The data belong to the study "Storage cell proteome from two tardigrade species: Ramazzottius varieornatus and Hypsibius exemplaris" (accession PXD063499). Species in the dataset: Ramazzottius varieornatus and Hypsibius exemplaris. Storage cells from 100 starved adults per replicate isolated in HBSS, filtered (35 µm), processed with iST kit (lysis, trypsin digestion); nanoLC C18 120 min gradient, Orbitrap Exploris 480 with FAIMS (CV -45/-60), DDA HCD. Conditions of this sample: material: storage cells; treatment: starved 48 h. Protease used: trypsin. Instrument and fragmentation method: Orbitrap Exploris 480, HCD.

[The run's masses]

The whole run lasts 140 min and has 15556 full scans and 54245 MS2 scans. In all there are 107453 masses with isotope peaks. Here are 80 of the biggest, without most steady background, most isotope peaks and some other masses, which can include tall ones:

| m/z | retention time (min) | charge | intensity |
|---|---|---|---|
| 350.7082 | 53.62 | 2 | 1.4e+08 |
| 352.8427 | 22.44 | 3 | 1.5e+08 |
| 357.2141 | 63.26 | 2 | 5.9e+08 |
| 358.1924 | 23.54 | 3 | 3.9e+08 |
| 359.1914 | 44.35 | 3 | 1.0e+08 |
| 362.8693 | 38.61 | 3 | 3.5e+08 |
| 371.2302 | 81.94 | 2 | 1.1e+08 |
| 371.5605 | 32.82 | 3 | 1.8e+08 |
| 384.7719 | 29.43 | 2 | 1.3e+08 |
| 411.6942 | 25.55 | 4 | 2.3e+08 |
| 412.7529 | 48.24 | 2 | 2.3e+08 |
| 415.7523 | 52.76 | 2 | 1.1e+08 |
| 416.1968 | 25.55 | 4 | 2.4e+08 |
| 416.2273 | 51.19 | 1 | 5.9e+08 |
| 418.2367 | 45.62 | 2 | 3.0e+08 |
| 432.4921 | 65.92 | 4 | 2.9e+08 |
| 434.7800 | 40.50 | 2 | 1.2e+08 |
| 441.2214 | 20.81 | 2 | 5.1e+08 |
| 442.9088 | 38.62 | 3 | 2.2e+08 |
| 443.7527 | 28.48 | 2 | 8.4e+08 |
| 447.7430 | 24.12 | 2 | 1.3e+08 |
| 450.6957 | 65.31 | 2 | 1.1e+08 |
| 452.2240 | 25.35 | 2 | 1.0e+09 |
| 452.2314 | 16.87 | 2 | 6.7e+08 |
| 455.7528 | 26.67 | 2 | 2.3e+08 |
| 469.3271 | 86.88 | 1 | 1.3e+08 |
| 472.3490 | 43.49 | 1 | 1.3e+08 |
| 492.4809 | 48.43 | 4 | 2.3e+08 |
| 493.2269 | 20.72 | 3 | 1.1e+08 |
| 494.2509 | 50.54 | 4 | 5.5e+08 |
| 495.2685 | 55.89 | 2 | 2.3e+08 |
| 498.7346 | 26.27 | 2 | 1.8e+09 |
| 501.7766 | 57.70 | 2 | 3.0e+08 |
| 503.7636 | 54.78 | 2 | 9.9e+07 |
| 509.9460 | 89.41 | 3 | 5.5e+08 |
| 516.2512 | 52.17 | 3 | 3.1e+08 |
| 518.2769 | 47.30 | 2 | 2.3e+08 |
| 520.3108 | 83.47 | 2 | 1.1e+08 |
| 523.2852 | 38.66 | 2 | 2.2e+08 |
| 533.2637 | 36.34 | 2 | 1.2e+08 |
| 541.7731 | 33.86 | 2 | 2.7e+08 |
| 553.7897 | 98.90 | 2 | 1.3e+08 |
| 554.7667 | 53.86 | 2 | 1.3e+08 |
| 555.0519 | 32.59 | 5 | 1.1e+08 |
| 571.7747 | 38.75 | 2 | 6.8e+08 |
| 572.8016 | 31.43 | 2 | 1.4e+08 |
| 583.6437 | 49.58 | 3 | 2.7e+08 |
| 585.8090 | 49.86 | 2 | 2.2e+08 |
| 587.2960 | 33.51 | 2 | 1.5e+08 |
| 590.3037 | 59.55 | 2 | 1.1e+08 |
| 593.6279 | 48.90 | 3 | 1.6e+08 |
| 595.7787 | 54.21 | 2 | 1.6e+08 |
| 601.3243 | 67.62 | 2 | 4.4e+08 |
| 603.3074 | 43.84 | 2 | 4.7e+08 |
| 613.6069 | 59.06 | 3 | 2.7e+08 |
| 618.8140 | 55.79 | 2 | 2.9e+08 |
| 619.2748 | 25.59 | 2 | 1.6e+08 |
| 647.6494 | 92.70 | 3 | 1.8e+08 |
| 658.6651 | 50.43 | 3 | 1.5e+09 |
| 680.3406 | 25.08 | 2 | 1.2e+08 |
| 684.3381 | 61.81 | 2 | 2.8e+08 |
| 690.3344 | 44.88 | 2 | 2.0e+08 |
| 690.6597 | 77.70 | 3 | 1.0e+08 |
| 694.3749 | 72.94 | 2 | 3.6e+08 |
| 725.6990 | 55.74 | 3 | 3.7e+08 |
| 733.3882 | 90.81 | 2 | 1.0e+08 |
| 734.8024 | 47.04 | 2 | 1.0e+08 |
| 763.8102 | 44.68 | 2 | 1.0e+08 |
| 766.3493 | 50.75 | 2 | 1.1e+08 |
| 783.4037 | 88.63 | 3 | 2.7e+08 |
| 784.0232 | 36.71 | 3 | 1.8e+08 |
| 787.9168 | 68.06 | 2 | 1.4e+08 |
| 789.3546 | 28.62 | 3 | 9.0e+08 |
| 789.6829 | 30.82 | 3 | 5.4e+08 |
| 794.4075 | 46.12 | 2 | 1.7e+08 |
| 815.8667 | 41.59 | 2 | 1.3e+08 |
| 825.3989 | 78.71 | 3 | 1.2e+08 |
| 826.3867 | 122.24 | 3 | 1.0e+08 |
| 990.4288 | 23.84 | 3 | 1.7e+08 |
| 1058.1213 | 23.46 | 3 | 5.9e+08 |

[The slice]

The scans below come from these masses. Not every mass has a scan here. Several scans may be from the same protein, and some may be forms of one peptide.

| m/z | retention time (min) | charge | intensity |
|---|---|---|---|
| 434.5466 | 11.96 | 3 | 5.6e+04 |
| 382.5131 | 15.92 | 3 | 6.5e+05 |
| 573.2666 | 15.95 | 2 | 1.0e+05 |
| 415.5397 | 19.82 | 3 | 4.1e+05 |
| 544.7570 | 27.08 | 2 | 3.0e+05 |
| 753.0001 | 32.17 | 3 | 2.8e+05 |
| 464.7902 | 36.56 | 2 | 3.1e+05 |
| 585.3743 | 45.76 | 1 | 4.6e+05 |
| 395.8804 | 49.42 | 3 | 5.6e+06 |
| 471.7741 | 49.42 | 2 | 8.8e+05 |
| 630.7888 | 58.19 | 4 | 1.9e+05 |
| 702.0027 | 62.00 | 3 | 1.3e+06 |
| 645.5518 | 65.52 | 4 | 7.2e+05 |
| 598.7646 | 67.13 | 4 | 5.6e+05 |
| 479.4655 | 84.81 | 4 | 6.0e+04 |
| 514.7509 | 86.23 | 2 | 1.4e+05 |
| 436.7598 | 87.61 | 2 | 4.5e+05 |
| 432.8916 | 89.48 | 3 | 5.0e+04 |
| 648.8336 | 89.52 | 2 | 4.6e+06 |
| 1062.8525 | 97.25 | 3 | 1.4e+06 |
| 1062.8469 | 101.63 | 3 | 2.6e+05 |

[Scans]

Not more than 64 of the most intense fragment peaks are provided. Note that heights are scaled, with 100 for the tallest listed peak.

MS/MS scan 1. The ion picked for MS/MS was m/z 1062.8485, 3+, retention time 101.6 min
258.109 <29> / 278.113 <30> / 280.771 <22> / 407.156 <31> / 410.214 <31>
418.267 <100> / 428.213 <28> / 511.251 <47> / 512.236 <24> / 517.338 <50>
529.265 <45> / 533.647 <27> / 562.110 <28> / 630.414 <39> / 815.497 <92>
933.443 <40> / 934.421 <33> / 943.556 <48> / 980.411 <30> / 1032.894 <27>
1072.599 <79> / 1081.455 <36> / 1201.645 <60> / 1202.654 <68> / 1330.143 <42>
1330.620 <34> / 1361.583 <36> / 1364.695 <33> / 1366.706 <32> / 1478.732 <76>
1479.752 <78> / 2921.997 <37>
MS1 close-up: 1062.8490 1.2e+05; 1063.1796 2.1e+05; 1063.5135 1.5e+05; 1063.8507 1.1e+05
Interpreted peaks: 418.267 (y4) | 517.338 (y5) | 630.414 (y6) | 815.497 (y9) | 943.556 (y10) | 1072.599 (y11) | 1201.645 (y12) | 1364.695 (y13) | 1478.732 (y14) | 428.213 (b4) | 529.265 (b5) | 933.443 (b9) | 1361.583 (b13) | 511.251 (b5-H2O) | 512.236 (b5-NH3) | 258.109 (internal QE) | 278.113 (internal NY) | 407.156 (internal NYE) | 1202.654 (y12 13C)
Proposed peptide: LGQETPGSYN(+0.98)GQQFTVNYEEQGGALVGTIK - 70%; or LGQETPGSYNGQQ(+0.98)FTVNYEEQGGALVGTIK - 5%

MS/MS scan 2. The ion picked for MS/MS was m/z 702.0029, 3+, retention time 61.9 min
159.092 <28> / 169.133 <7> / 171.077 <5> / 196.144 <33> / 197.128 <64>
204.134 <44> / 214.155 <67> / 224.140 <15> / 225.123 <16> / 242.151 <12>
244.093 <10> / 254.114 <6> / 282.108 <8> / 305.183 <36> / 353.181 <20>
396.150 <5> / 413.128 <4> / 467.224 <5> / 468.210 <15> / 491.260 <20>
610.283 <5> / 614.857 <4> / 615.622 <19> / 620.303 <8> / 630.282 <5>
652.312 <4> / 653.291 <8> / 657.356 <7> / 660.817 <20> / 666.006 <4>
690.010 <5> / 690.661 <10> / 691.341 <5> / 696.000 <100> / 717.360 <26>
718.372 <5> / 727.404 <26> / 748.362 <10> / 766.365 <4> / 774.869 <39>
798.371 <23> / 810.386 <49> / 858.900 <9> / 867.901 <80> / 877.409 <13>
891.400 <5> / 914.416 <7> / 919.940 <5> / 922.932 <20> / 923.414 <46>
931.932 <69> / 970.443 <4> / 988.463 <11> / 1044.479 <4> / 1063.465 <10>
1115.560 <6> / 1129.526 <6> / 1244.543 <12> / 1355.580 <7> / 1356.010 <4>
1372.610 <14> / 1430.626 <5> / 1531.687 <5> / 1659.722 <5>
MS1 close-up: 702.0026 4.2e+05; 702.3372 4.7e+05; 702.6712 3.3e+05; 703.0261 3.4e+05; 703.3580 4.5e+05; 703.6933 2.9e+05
Interpreted peaks: 204.134 (y2) | 305.183 (y3) | 491.260 (y4) | 620.303 (y5) | 691.341 (y6) | 748.362 (y7) | 877.409 (y8) | 1063.465 (y10) | 610.283 (y11^2) | 660.817 (y12^2) | 717.360 (y13^2) | 774.869 (y14^2) | 810.386 (y15^2) | 867.901 (y16^2) | 931.932 (y17^2) | 988.463 (y18^2) | 242.151 (b2) | 1531.687 (y14-NH3) | 858.900 (y16-H2O^2) | 922.932 (y17-H2O^2) | 923.414 (y17-NH3^2) | 224.140 (b2-H2O) | 225.123 (b2-NH3) | 353.181 (b3-NH3) | 467.224 (b4-H2O) | 468.210 (b4-NH3) | 653.291 (b6-H2O) | 766.365 (b7-H2O) | 798.371 (b15-H2O^2) | 891.400 (b16-H2O^2) | 970.443 (b18-H2O^2) | 214.155 (a2) | 696.000 (p-H2O^3) | 244.093 (internal QD) | 159.092 (imm W)
Proposed peptide: QIQDADITRGEEGAEWTGK - 99%

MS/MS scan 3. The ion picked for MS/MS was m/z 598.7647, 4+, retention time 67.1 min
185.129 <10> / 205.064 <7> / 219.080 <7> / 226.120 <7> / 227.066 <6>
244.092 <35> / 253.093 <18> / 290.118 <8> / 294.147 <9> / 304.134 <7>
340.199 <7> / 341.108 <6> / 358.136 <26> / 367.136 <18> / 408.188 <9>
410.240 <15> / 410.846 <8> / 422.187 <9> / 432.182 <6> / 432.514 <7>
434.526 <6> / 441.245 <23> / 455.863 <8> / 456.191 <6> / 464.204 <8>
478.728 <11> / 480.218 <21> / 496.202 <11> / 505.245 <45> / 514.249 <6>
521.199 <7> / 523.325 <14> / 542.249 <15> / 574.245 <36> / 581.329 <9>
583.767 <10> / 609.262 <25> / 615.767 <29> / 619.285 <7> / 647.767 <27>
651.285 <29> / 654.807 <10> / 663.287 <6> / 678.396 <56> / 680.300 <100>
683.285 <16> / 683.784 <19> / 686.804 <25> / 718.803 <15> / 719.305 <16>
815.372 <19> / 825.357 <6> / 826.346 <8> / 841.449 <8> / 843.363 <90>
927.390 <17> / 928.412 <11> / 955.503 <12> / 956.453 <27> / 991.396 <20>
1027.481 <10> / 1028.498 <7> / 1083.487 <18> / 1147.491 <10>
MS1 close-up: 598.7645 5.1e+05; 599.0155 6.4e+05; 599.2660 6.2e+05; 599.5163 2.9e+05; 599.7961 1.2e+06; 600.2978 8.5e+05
Interpreted peaks: 991.396 (y8) | 496.202 (y8^2) | 1147.491 (y10) | 574.245 (y10^2) | 647.767 (y11^2) | 432.182 (y11^3) | 683.285 (y12^2) | 455.863 (y12^3) | 718.803 (y13^2) | 253.093 (b2) | 367.136 (b3) | 480.218 (b4) | 609.262 (b5) | 680.300 (b6) | 843.363 (b7) | 422.187 (b7^2) | 956.453 (b8) | 478.728 (b8^2) | 1027.481 (b9) | 514.249 (b9^2) | 615.767 (y11-CH4SO^2) | 651.285 (y12-CH4SO^2) | 686.804 (y13-CH4SO^2) | 825.357 (b7-H2O) | 826.346 (b7-NH3) | 505.245 (b9-H2O^2) | 815.372 (a7) | 185.129 (internal LA) | 205.064 (internal M(+15.99)G) | 219.080 (internal AM(+15.99)) | 290.118 (internal AAM(+15.99)) | 304.134 (internal M(+15.99)GV) | 432.514 (y11^3 13C) | 683.784 (y12^2 13C) | 719.305 (y13^2 13C)
Proposed peptide: DHNLEAYLAAM(+15.99)GVDM(+31.99)SHPNMK - 45%; or DHNLEAYLAAM(+15.99)GVDMSHPNM(+31.99)K - 35%
Same sequence; the site is what is uncertain.

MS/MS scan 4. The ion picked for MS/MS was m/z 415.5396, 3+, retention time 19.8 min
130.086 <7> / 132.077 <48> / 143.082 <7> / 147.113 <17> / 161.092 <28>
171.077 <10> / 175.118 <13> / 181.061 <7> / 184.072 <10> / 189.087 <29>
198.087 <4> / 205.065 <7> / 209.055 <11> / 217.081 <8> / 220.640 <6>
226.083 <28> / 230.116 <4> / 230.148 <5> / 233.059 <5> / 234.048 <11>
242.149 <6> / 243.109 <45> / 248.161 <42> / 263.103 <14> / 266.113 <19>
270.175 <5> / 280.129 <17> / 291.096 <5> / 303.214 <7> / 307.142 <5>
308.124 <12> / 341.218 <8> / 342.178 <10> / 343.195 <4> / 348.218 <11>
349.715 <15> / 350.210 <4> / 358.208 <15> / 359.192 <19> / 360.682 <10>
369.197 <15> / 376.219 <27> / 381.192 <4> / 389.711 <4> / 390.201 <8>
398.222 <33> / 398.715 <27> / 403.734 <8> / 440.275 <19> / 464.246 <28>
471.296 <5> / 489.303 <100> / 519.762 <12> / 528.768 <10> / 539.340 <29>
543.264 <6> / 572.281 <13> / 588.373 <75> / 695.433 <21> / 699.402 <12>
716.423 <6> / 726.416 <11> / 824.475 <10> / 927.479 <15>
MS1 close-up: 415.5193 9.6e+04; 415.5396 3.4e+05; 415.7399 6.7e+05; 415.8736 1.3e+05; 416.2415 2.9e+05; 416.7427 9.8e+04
Interpreted peaks: 175.118 (y1) | 303.214 (y2) | 440.275 (y3) | 220.640 (y3^2) | 539.340 (y4) | 270.175 (y4^2) | 695.433 (y6) | 348.218 (y6^2) | 824.475 (y7) | 927.479 (y8) | 464.246 (y8^2) | 528.768 (y9^2) | 572.281 (y10^2) | 189.087 (b2) | 403.734 (y7-H2O^2) | 519.762 (y9-H2O^2) | 171.077 (b2-H2O) | 161.092 (a2)
Proposed peptide: TSECEGVVHKR - 99%

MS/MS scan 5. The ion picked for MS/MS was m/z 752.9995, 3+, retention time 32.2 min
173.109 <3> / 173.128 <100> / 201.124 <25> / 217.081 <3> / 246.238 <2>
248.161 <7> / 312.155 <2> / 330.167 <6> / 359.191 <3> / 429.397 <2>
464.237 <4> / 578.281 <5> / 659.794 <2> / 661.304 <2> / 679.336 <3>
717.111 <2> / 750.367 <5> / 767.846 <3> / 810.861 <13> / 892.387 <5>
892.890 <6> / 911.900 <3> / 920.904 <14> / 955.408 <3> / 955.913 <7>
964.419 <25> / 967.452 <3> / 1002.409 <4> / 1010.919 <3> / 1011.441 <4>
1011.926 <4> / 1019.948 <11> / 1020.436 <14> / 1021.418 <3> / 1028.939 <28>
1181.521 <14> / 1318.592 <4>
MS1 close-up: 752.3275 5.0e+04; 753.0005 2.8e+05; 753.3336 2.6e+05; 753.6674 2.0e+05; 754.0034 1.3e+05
Interpreted peaks: 248.161 (y2) | 464.237 (y4) | 578.281 (y5) | 679.336 (y6) | 750.367 (y7) | 1181.521 (y12) | 1318.592 (y13) | 659.794 (y13^2) | 810.861 (y16^2) | 892.387 (y17^2) | 920.904 (y18^2) | 964.419 (y19^2) | 1028.939 (y20^2) | 201.124 (b2) | 330.167 (b3) | 359.191 (y3-H2O) | 911.900 (y18-H2O^2) | 955.408 (y19-H2O^2) | 955.913 (y19-NH3^2) | 1019.948 (y20-H2O^2) | 312.155 (b3-H2O) | 173.128 (a2) | 217.081 (internal ES) | 892.890 (y17^2 13C)
Proposed peptide: SIESGYSTNHGSASEATNSETK - 99%

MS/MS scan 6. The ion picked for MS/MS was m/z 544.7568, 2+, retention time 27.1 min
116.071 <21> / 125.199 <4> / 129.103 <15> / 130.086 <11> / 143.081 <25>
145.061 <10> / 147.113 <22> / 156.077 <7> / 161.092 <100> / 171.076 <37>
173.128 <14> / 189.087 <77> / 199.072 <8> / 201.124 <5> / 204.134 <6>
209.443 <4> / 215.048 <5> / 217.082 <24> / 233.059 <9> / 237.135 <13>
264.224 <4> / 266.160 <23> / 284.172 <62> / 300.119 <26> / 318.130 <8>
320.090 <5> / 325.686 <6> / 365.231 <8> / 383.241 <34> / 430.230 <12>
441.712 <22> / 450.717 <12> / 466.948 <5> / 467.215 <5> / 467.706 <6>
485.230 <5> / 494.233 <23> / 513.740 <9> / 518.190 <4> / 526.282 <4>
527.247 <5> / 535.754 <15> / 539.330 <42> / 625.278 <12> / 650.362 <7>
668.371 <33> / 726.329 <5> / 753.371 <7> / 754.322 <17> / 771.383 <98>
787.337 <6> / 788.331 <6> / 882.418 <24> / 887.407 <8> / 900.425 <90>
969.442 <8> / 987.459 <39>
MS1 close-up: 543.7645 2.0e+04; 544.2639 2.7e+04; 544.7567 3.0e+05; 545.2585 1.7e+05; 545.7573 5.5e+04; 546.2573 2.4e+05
Against scan 4, the neutral mass is about 156.10 Da lighter. Recurring here: that scan's b2. Moved by the same mass: scan 4's y2 to 147.113 (y1 here), y3 to 284.172 (y2 here), y4 to 383.241 (y3 here), y6 to 539.330 (y5 here), y7 to 668.371 (y6 here).
Interpreted peaks: 147.113 (y1) | 284.172 (y2) | 383.241 (y3) | 539.330 (y5) | 668.371 (y6) | 771.383 (y7) | 900.425 (y8) | 450.717 (y8^2) | 987.459 (y9) | 494.233 (y9^2) | 189.087 (b2) | 318.130 (b3) | 129.103 (y1-H2O) | 130.086 (y1-NH3) | 266.160 (y2-H2O) | 365.231 (y3-H2O) | 650.362 (y6-H2O) | 325.686 (y6-H2O^2) | 753.371 (y7-H2O) | 882.418 (y8-H2O) | 441.712 (y8-H2O^2) | 969.442 (y9-H2O) | 485.230 (y9-H2O^2) | 171.076 (b2-H2O) | 300.119 (b3-H2O) | 787.337 (b8-H2O) | 161.092 (a2) | 535.754 (p-H2O^2) | 199.072 (internal SE-H2O) | 215.048 (internal EC-H2O) | 217.082 (internal SE) | 233.059 (internal EC) | 237.135 (internal VH) | 320.090 (internal SEC)
Proposed peptide: TSECEGVVHK - 99%

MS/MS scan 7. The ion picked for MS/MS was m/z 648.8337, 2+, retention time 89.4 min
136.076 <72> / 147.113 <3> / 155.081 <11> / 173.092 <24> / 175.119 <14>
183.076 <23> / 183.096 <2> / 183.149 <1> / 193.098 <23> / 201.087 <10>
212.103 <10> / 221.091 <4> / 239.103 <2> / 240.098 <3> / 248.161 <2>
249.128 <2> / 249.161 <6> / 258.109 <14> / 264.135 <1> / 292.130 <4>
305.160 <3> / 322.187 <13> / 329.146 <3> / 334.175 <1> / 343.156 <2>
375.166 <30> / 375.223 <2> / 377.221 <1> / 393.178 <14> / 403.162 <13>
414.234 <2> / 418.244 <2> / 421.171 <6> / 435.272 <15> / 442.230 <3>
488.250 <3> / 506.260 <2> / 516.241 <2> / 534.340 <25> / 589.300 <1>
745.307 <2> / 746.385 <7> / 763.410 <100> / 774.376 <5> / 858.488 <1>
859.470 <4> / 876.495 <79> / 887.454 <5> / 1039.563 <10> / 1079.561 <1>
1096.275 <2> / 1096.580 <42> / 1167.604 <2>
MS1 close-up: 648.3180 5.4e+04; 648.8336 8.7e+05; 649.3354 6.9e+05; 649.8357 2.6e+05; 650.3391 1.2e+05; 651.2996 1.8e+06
Interpreted peaks: 175.119 (y1) | 322.187 (y2) | 435.272 (y3) | 534.340 (y4) | 763.410 (y6) | 876.495 (y7) | 1039.563 (y8) | 1096.580 (y9) | 201.087 (b2) | 258.109 (b3) | 421.171 (b4) | 305.160 (y2-NH3) | 418.244 (y3-NH3) | 746.385 (y6-NH3) | 858.488 (y7-H2O) | 859.470 (y7-NH3) | 1079.561 (y9-NH3) | 183.076 (b2-H2O) | 240.098 (b3-H2O) | 403.162 (b4-H2O) | 516.241 (b5-H2O) | 173.092 (a2) | 393.178 (a4) | 193.098 (internal GY-CO) | 221.091 (internal GY) | 292.130 (internal AGY) | 329.146 (internal NDV) | 334.175 (internal GYI) | 442.230 (internal INDV) | 136.076 (imm Y)
Proposed peptide: EAGYINDVIFR - 99%

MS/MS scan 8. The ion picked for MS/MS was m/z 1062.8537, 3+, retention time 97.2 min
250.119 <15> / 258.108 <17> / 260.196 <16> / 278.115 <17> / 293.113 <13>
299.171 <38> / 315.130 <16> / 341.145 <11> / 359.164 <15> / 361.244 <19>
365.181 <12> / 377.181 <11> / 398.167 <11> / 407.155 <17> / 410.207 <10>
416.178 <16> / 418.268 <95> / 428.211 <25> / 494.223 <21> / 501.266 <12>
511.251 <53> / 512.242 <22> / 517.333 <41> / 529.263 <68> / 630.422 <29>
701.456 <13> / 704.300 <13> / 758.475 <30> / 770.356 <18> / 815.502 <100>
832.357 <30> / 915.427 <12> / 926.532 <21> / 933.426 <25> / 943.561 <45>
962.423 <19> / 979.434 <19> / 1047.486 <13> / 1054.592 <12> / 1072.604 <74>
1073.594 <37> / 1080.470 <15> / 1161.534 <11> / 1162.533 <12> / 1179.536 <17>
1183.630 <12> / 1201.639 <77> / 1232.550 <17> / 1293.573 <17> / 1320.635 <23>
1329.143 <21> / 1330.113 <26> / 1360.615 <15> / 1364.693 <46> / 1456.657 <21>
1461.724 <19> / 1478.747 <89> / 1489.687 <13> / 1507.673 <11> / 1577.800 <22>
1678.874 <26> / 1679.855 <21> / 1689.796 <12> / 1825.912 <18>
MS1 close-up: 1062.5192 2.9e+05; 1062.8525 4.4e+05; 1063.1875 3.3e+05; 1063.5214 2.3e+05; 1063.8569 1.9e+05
Interpreted peaks: 260.196 (y2) | 361.244 (y3) | 418.268 (y4) | 517.333 (y5) | 630.422 (y6) | 701.456 (y7) | 758.475 (y8) | 815.502 (y9) | 943.561 (y10) | 1072.604 (y11) | 1201.639 (y12) | 1364.693 (y13) | 1478.747 (y14) | 1577.800 (y15) | 1678.874 (y16) | 1825.912 (y17) | 1329.143 (y25^2) | 299.171 (b3) | 428.211 (b4) | 529.263 (b5) | 770.356 (b8) | 933.426 (b9) | 1047.486 (b10) | 1232.550 (b12) | 1360.615 (b13) | 1507.673 (b14) | 926.532 (y10-NH3) | 1054.592 (y11-H2O) | 1183.630 (y12-H2O) | 1461.724 (y14-NH3) | 1320.635 (y25-NH3^2) | 410.207 (b4-H2O) | 511.251 (b5-H2O) | 512.242 (b5-NH3) | 915.427 (b9-H2O) | 1489.687 (b14-H2O) | 1689.796 (b16-H2O) | 501.266 (a5) | 250.119 (internal YN-CO) | 258.108 (internal QE) | 278.115 (internal YN) | 293.113 (internal YE) | 315.130 (internal GQE) | 377.181 (internal QFT) | 407.155 (internal NYE) | 416.178 (internal GQET)
Proposed peptide: LGQETPGSYNGQQFTVNYEEQGGALVGTIK via the M+1 peak - 99%

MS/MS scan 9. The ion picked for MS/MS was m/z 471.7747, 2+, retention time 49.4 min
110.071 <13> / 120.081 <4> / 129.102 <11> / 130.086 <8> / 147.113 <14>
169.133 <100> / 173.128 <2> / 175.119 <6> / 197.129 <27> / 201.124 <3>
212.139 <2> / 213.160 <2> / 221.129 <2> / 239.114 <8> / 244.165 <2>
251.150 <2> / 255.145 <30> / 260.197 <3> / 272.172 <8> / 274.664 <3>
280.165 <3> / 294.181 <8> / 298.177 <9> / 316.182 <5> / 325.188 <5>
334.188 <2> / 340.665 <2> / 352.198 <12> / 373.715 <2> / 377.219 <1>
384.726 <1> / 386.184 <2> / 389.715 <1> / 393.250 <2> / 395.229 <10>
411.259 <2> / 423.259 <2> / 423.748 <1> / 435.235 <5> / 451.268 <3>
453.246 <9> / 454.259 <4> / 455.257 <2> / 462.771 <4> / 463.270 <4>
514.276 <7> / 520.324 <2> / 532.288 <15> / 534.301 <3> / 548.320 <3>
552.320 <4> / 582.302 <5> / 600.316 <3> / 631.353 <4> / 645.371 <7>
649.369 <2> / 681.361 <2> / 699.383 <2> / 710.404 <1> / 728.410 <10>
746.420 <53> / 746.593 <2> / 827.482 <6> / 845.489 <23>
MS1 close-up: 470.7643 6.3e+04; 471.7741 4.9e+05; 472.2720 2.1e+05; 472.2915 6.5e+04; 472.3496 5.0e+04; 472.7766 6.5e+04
Interpreted peaks: 147.113 (y1) | 294.181 (y2) | 395.229 (y3) | 532.288 (y4) | 645.371 (y5) | 746.420 (y6) | 373.715 (y6^2) | 845.489 (y7) | 197.129 (b2) | 298.177 (b3) | 411.259 (b4) | 548.320 (b5) | 274.664 (b5^2) | 649.369 (b6) | 325.188 (b6^2) | 129.102 (y1-H2O) | 130.086 (y1-NH3) | 377.219 (y3-H2O) | 514.276 (y4-H2O) | 728.410 (y6-H2O) | 827.482 (y7-H2O) | 280.165 (b3-H2O) | 393.250 (b4-H2O) | 631.353 (b6-H2O) | 316.182 (b6-H2O^2) | 389.715 (b7-H2O^2) | 169.133 (a2) | 520.324 (a5) | 462.771 (p-H2O^2) | 173.128 (internal VT-CO) | 201.124 (internal VT) | 239.114 (internal HT) | 251.150 (internal LH) | 334.188 (internal TLH-H2O) | 352.198 (internal TLH) | 386.184 (internal HTF) | 451.268 (internal VTLH) | 453.246 (internal TLHT) | 110.071 (imm H) | 120.081 (imm F) | 463.270 (p-H2O^2 13C)
Proposed peptide: PVTLHTFK - 99%

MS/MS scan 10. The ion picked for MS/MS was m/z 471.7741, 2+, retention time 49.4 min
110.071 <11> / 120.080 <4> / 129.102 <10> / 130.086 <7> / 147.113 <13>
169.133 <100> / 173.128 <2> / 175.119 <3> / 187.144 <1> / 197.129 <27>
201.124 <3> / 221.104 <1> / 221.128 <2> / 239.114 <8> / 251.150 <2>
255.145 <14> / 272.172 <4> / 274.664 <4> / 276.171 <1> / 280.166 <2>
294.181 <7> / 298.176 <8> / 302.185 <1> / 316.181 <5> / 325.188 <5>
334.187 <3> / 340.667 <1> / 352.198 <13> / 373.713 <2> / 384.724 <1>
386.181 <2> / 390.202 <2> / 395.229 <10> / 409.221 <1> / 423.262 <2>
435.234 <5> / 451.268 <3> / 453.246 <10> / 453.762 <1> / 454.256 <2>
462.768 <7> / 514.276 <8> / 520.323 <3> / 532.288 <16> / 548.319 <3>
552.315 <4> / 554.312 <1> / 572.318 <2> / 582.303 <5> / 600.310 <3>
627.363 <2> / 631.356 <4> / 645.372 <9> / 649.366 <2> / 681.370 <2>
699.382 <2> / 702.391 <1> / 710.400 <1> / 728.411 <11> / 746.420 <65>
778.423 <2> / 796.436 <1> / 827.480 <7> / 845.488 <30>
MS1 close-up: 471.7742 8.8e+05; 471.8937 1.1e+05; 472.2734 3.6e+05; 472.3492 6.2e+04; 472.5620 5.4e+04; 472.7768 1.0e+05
Same precursor as scan 9 and at about the same time. Recurring here: scan 9's y1, y2, y3, y4, y5, y6, y6^2 and y7.
Interpreted peaks: 147.113 (y1) | 294.181 (y2) | 395.229 (y3) | 532.288 (y4) | 645.372 (y5) | 746.420 (y6) | 373.713 (y6^2) | 845.488 (y7) | 197.129 (b2) | 298.176 (b3) | 548.319 (b5) | 274.664 (b5^2) | 649.366 (b6) | 325.188 (b6^2) | 796.436 (b7) | 129.102 (y1-H2O) | 130.086 (y1-NH3) | 276.171 (y2-H2O) | 514.276 (y4-H2O) | 627.363 (y5-H2O) | 728.411 (y6-H2O) | 827.480 (y7-H2O) | 280.166 (b3-H2O) | 631.356 (b6-H2O) | 316.181 (b6-H2O^2) | 778.423 (b7-H2O) | 169.133 (a2) | 520.323 (a5) | 462.768 (p-H2O^2) | 173.128 (internal VT-CO) | 201.124 (internal VT) | 221.104 (internal HT-H2O) | 239.114 (internal HT) | 251.150 (internal LH) | 334.187 (internal TLH-H2O) | 352.198 (internal TLH) | 386.181 (internal HTF) | 451.268 (internal VTLH) | 453.246 (internal TLHT) | 110.071 (imm H) | 120.080 (imm F)
Proposed peptide: PVTLHTFK - 99%

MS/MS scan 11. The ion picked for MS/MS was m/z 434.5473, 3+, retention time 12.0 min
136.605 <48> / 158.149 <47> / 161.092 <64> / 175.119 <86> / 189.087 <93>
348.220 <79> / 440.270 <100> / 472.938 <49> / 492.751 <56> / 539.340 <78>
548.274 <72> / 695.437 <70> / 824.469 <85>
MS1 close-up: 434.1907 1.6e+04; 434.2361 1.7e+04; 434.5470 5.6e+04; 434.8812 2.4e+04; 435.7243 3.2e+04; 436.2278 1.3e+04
Against scan 4, this peptide measures about 57.02 Da heavier. The peaks in common include scan 4's b2, y1, y3, y4, y6, y6^2 and y7. Moved by the same mass, divided by the ion's charge: scan 4's y8^2 to 492.751.
Interpreted peaks: 175.119 (y1) | 440.270 (y3) | 539.340 (y4) | 695.437 (y6) | 348.220 (y6^2) | 824.469 (y7) | 492.751 (y8^2) | 189.087 (b2) | 548.274 (y9-H2O^2) | 161.092 (a2)
Proposed peptide: TSEC(+57.02)EGVVHKR - 99%

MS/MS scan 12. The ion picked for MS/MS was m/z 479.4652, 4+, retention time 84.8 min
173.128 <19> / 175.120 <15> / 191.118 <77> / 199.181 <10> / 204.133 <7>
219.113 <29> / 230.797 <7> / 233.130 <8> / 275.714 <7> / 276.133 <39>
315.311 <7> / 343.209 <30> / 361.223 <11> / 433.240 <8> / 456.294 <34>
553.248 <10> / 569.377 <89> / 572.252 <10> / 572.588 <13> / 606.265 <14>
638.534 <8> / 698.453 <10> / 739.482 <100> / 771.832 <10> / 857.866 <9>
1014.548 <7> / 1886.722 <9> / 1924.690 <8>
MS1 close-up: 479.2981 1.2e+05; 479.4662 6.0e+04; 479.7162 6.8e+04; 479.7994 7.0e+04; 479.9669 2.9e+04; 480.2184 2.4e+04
Interpreted peaks: none
Proposed peptide: no confident match

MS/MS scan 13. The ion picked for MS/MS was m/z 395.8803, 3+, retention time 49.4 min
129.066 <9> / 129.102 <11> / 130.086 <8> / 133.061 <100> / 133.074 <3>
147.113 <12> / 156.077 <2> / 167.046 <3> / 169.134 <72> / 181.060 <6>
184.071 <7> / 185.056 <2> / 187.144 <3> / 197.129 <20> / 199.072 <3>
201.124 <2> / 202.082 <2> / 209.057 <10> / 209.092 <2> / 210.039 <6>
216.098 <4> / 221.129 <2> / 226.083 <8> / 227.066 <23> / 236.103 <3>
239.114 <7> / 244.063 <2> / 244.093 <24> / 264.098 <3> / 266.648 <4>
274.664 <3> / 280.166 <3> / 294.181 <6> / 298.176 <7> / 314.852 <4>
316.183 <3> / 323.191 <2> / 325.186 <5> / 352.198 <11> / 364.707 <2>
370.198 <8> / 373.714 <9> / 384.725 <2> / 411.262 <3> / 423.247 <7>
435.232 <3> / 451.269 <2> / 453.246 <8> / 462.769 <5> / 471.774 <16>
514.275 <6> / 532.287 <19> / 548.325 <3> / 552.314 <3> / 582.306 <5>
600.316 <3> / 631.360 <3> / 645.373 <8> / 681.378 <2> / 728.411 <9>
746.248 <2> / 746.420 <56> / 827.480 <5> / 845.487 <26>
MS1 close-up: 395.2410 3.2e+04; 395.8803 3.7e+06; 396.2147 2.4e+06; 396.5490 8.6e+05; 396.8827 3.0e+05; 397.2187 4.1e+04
Relative to scan 9, the neutral mass is about 243.08 Da heavier. The two peak together, so the shorter may have broken off the longer in the ion source. The peaks in common include scan 9's y1, y2, y4, y5, y6, y6^2 and y7.
Interpreted peaks: 147.113 (y1) | 294.181 (y2) | 532.287 (y4) | 266.648 (y4^2) | 645.373 (y5) | 323.191 (y5^2) | 746.420 (y6) | 373.714 (y6^2) | 845.487 (y7) | 423.247 (y7^2) | 471.774 (y8^2) | 314.852 (y8^3) | 244.093 (b2) | 129.102 (y1-H2O) | 130.086 (y1-NH3) | 514.275 (y4-H2O) | 728.411 (y6-H2O) | 364.707 (y6-H2O^2) | 827.480 (y7-H2O) | 462.769 (y8-H2O^2) | 226.083 (b2-H2O) | 227.066 (b2-NH3) | 216.098 (a2) | 169.134 (internal PV-CO) | 197.129 (internal PV) | 201.124 (internal VT) | 239.114 (internal HT) | 280.166 (internal PVT-H2O) | 298.176 (internal PVT) | 325.186 (internal QPV) | 352.198 (internal TLH) | 411.262 (internal PVTL) | 451.269 (internal VTLH) | 453.246 (internal TLHT)
Proposed peptide: DQPVTLHTFK - 99%

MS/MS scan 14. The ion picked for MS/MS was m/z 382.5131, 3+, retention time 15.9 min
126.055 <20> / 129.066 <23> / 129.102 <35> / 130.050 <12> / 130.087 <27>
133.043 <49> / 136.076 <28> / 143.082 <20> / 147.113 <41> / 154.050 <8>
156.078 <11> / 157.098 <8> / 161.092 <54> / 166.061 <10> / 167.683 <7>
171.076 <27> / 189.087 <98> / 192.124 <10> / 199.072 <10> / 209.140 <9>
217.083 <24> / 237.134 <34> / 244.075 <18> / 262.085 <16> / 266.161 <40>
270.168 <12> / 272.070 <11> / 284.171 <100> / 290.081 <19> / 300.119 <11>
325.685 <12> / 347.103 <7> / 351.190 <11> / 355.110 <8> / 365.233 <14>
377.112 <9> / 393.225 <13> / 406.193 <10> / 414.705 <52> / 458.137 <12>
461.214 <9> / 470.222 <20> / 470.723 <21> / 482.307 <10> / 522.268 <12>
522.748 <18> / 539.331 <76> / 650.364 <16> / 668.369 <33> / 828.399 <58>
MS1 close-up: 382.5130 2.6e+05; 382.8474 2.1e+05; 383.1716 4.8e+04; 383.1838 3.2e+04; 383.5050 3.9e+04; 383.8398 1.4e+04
Against scan 6, this peptide measures about 57.02 Da heavier. Recurring here: scan 6's b2, y1, y2, y5 and y6. Shifted by that mass, divided by the ion's charge: that scan's y7 to 828.399, y9^2 to 522.748.
Interpreted peaks: 147.113 (y1) | 284.171 (y2) | 192.124 (y3^2) | 482.307 (y4) | 539.331 (y5) | 270.168 (y5^2) | 668.369 (y6) | 828.399 (y7) | 414.705 (y7^2) | 522.748 (y9^2) | 189.087 (b2) | 129.102 (y1-H2O) | 130.087 (y1-NH3) | 266.161 (y2-H2O) | 650.364 (y6-H2O) | 325.685 (y6-H2O^2) | 406.193 (y7-NH3^2) | 470.222 (y8-H2O^2) | 171.076 (b2-H2O) | 300.119 (b3-H2O) | 161.092 (a2) | 157.098 (internal GV) | 199.072 (internal SE-H2O) | 209.140 (internal VH-CO) | 217.083 (internal SE) | 237.134 (internal VH) | 262.085 (internal EC(+57.02)-CO) | 272.070 (internal EC(+57.02)-H2O) | 290.081 (internal EC(+57.02)) | 347.103 (internal C(+57.02)EG) | 377.112 (internal SEC(+57.02)) | 393.225 (internal GVVH) | 133.043 (imm C(cam)) | 470.723 (y8-H2O^2 13C)
Proposed peptide: TSEC(+57.02)EGVVHK - 99%

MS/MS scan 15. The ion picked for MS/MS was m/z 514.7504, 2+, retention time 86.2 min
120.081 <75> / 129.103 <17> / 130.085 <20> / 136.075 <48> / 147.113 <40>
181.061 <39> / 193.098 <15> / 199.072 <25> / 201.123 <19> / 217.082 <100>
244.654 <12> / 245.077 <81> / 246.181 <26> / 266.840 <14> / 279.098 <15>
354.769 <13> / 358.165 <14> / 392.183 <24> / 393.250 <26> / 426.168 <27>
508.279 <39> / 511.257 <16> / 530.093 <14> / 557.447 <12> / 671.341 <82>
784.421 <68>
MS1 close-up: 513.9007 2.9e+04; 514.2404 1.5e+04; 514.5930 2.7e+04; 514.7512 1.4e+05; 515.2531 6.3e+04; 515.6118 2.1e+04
Interpreted peaks: 147.113 (y1) | 246.181 (y2) | 393.250 (y3) | 508.279 (y4) | 671.341 (y5) | 784.421 (y6) | 245.077 (b2) | 358.165 (b3) | 129.103 (y1-H2O) | 130.085 (y1-NH3) | 217.082 (a2) | 279.098 (internal YD) | 392.183 (internal LYD) | 426.168 (internal YDF) | 120.081 (imm F) | 136.075 (imm Y)
Proposed peptide: DELYDFVK - 99%

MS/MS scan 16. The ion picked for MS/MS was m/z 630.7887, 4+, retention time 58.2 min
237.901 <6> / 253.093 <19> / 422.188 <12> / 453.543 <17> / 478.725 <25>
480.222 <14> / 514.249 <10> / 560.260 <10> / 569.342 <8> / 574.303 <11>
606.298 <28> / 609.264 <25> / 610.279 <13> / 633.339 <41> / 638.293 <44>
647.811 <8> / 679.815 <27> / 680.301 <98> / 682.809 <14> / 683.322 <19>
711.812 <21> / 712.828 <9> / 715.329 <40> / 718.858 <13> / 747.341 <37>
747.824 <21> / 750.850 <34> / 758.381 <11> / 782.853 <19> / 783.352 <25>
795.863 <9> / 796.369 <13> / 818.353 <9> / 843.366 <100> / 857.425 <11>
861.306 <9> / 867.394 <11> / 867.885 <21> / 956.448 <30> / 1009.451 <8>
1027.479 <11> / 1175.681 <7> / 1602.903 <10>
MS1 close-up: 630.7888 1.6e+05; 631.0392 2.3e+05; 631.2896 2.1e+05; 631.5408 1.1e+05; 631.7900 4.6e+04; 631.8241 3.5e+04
Interpreted peaks: 633.339 (y5) | 857.425 (y7) | 711.812 (y12^2) | 747.341 (y13^2) | 782.853 (y14^2) | 253.093 (b2) | 480.222 (b4) | 609.264 (b5) | 680.301 (b6) | 843.366 (b7) | 422.188 (b7^2) | 956.448 (b8) | 478.725 (b8^2) | 1027.479 (b9) | 514.249 (b9^2) | 750.850 (b14^2) | 569.342 (y5-CH4SO) | 679.815 (y12-CH4SO^2) | 715.329 (y13-CH4SO^2) | 783.352 (y14^2 13C)
Proposed peptide: DHNLEAYLAAMGVDM(+31.99)SHPNM(+15.99)KK - 70%; or DHNLEAYLAAM(+31.99)GVDMSHPNM(+15.99)KK - 15%
Same sequence; the site is what is uncertain.

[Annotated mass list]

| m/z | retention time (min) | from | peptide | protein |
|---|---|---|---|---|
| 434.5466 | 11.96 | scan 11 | TSEC(+57.02)EGVVHKR | SAHS7 (A0A1D1UQJ5) |
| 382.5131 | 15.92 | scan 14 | TSEC(+57.02)EGVVHK | SAHS7 (A0A1D1UQJ5) |
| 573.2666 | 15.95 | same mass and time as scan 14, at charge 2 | TSEC(+57.02)EGVVHK | SAHS7 (A0A1D1UQJ5) |
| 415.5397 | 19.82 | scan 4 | TSECEGVVHKR | SAHS7 (A0A1D1UQJ5) |
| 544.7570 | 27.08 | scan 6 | TSECEGVVHK | SAHS7 (A0A1D1UQJ5) |
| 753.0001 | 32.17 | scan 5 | SIESGYSTNHGSASEATNSETK | Lsm14-like N-terminal domain-containing protein (A0A1D1W7V6) |
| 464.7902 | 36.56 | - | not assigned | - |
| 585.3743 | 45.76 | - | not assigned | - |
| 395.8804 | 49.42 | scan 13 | DQPVTLHTFK | SAHS7 (A0A1D1UQJ5) |
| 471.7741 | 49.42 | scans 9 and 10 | PVTLHTFK | SAHS7 (A0A1D1UQJ5) |
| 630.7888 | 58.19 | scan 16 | DHNLEAYLAAMGVDM(+31.99)SHPNM(+15.99)KK (site uncertain) | SAHS7 (A0A1D1UQJ5) |
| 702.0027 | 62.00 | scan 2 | QIQDADITRGEEGAEWTGK | SAHS7 (A0A1D1UQJ5) |
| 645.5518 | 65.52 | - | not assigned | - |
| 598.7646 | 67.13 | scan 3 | DHNLEAYLAAM(+15.99)GVDM(+31.99)SHPNMK (site uncertain) | SAHS7 (A0A1D1UQJ5) |
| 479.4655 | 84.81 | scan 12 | not assigned | - |
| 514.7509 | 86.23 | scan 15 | DELYDFVK | Lsm14-like N-terminal domain-containing protein (A0A1D1W7V6) |
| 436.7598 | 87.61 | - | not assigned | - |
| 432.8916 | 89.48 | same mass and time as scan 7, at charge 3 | EAGYINDVIFR | SAHS7 (A0A1D1UQJ5) |
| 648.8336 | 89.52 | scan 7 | EAGYINDVIFR | SAHS7 (A0A1D1UQJ5) |
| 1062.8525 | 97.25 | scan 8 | LGQETPGSYNGQQFTVNYEEQGGALVGTIK via the M+1 peak | SAHS7 (A0A1D1UQJ5) |
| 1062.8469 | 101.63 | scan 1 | LGQETPGSYN(+0.98)GQQFTVNYEEQGGALVGTIK (uncertain) | SAHS7 (A0A1D1UQJ5), if the peptide is right |

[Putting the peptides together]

- Scans 2, 3, 4, 6, 7, 8, 9, 10, 11, 13, 14 and 16: 9 peptides of SAHS7 (RvY_02424-1, A0A1D1UQJ5). These scans cover residues 5-23, 36-67, 80-120 and 142-152 of its 159 residues. Scan 1 may belong here too.
- Scans 5 and 15: 2 peptides of Lsm14-like N-terminal domain-containing protein (RvY_18031-1, A0A1D1W7V6). These scans cover residues 35-56 and 130-137 of its 641 residues.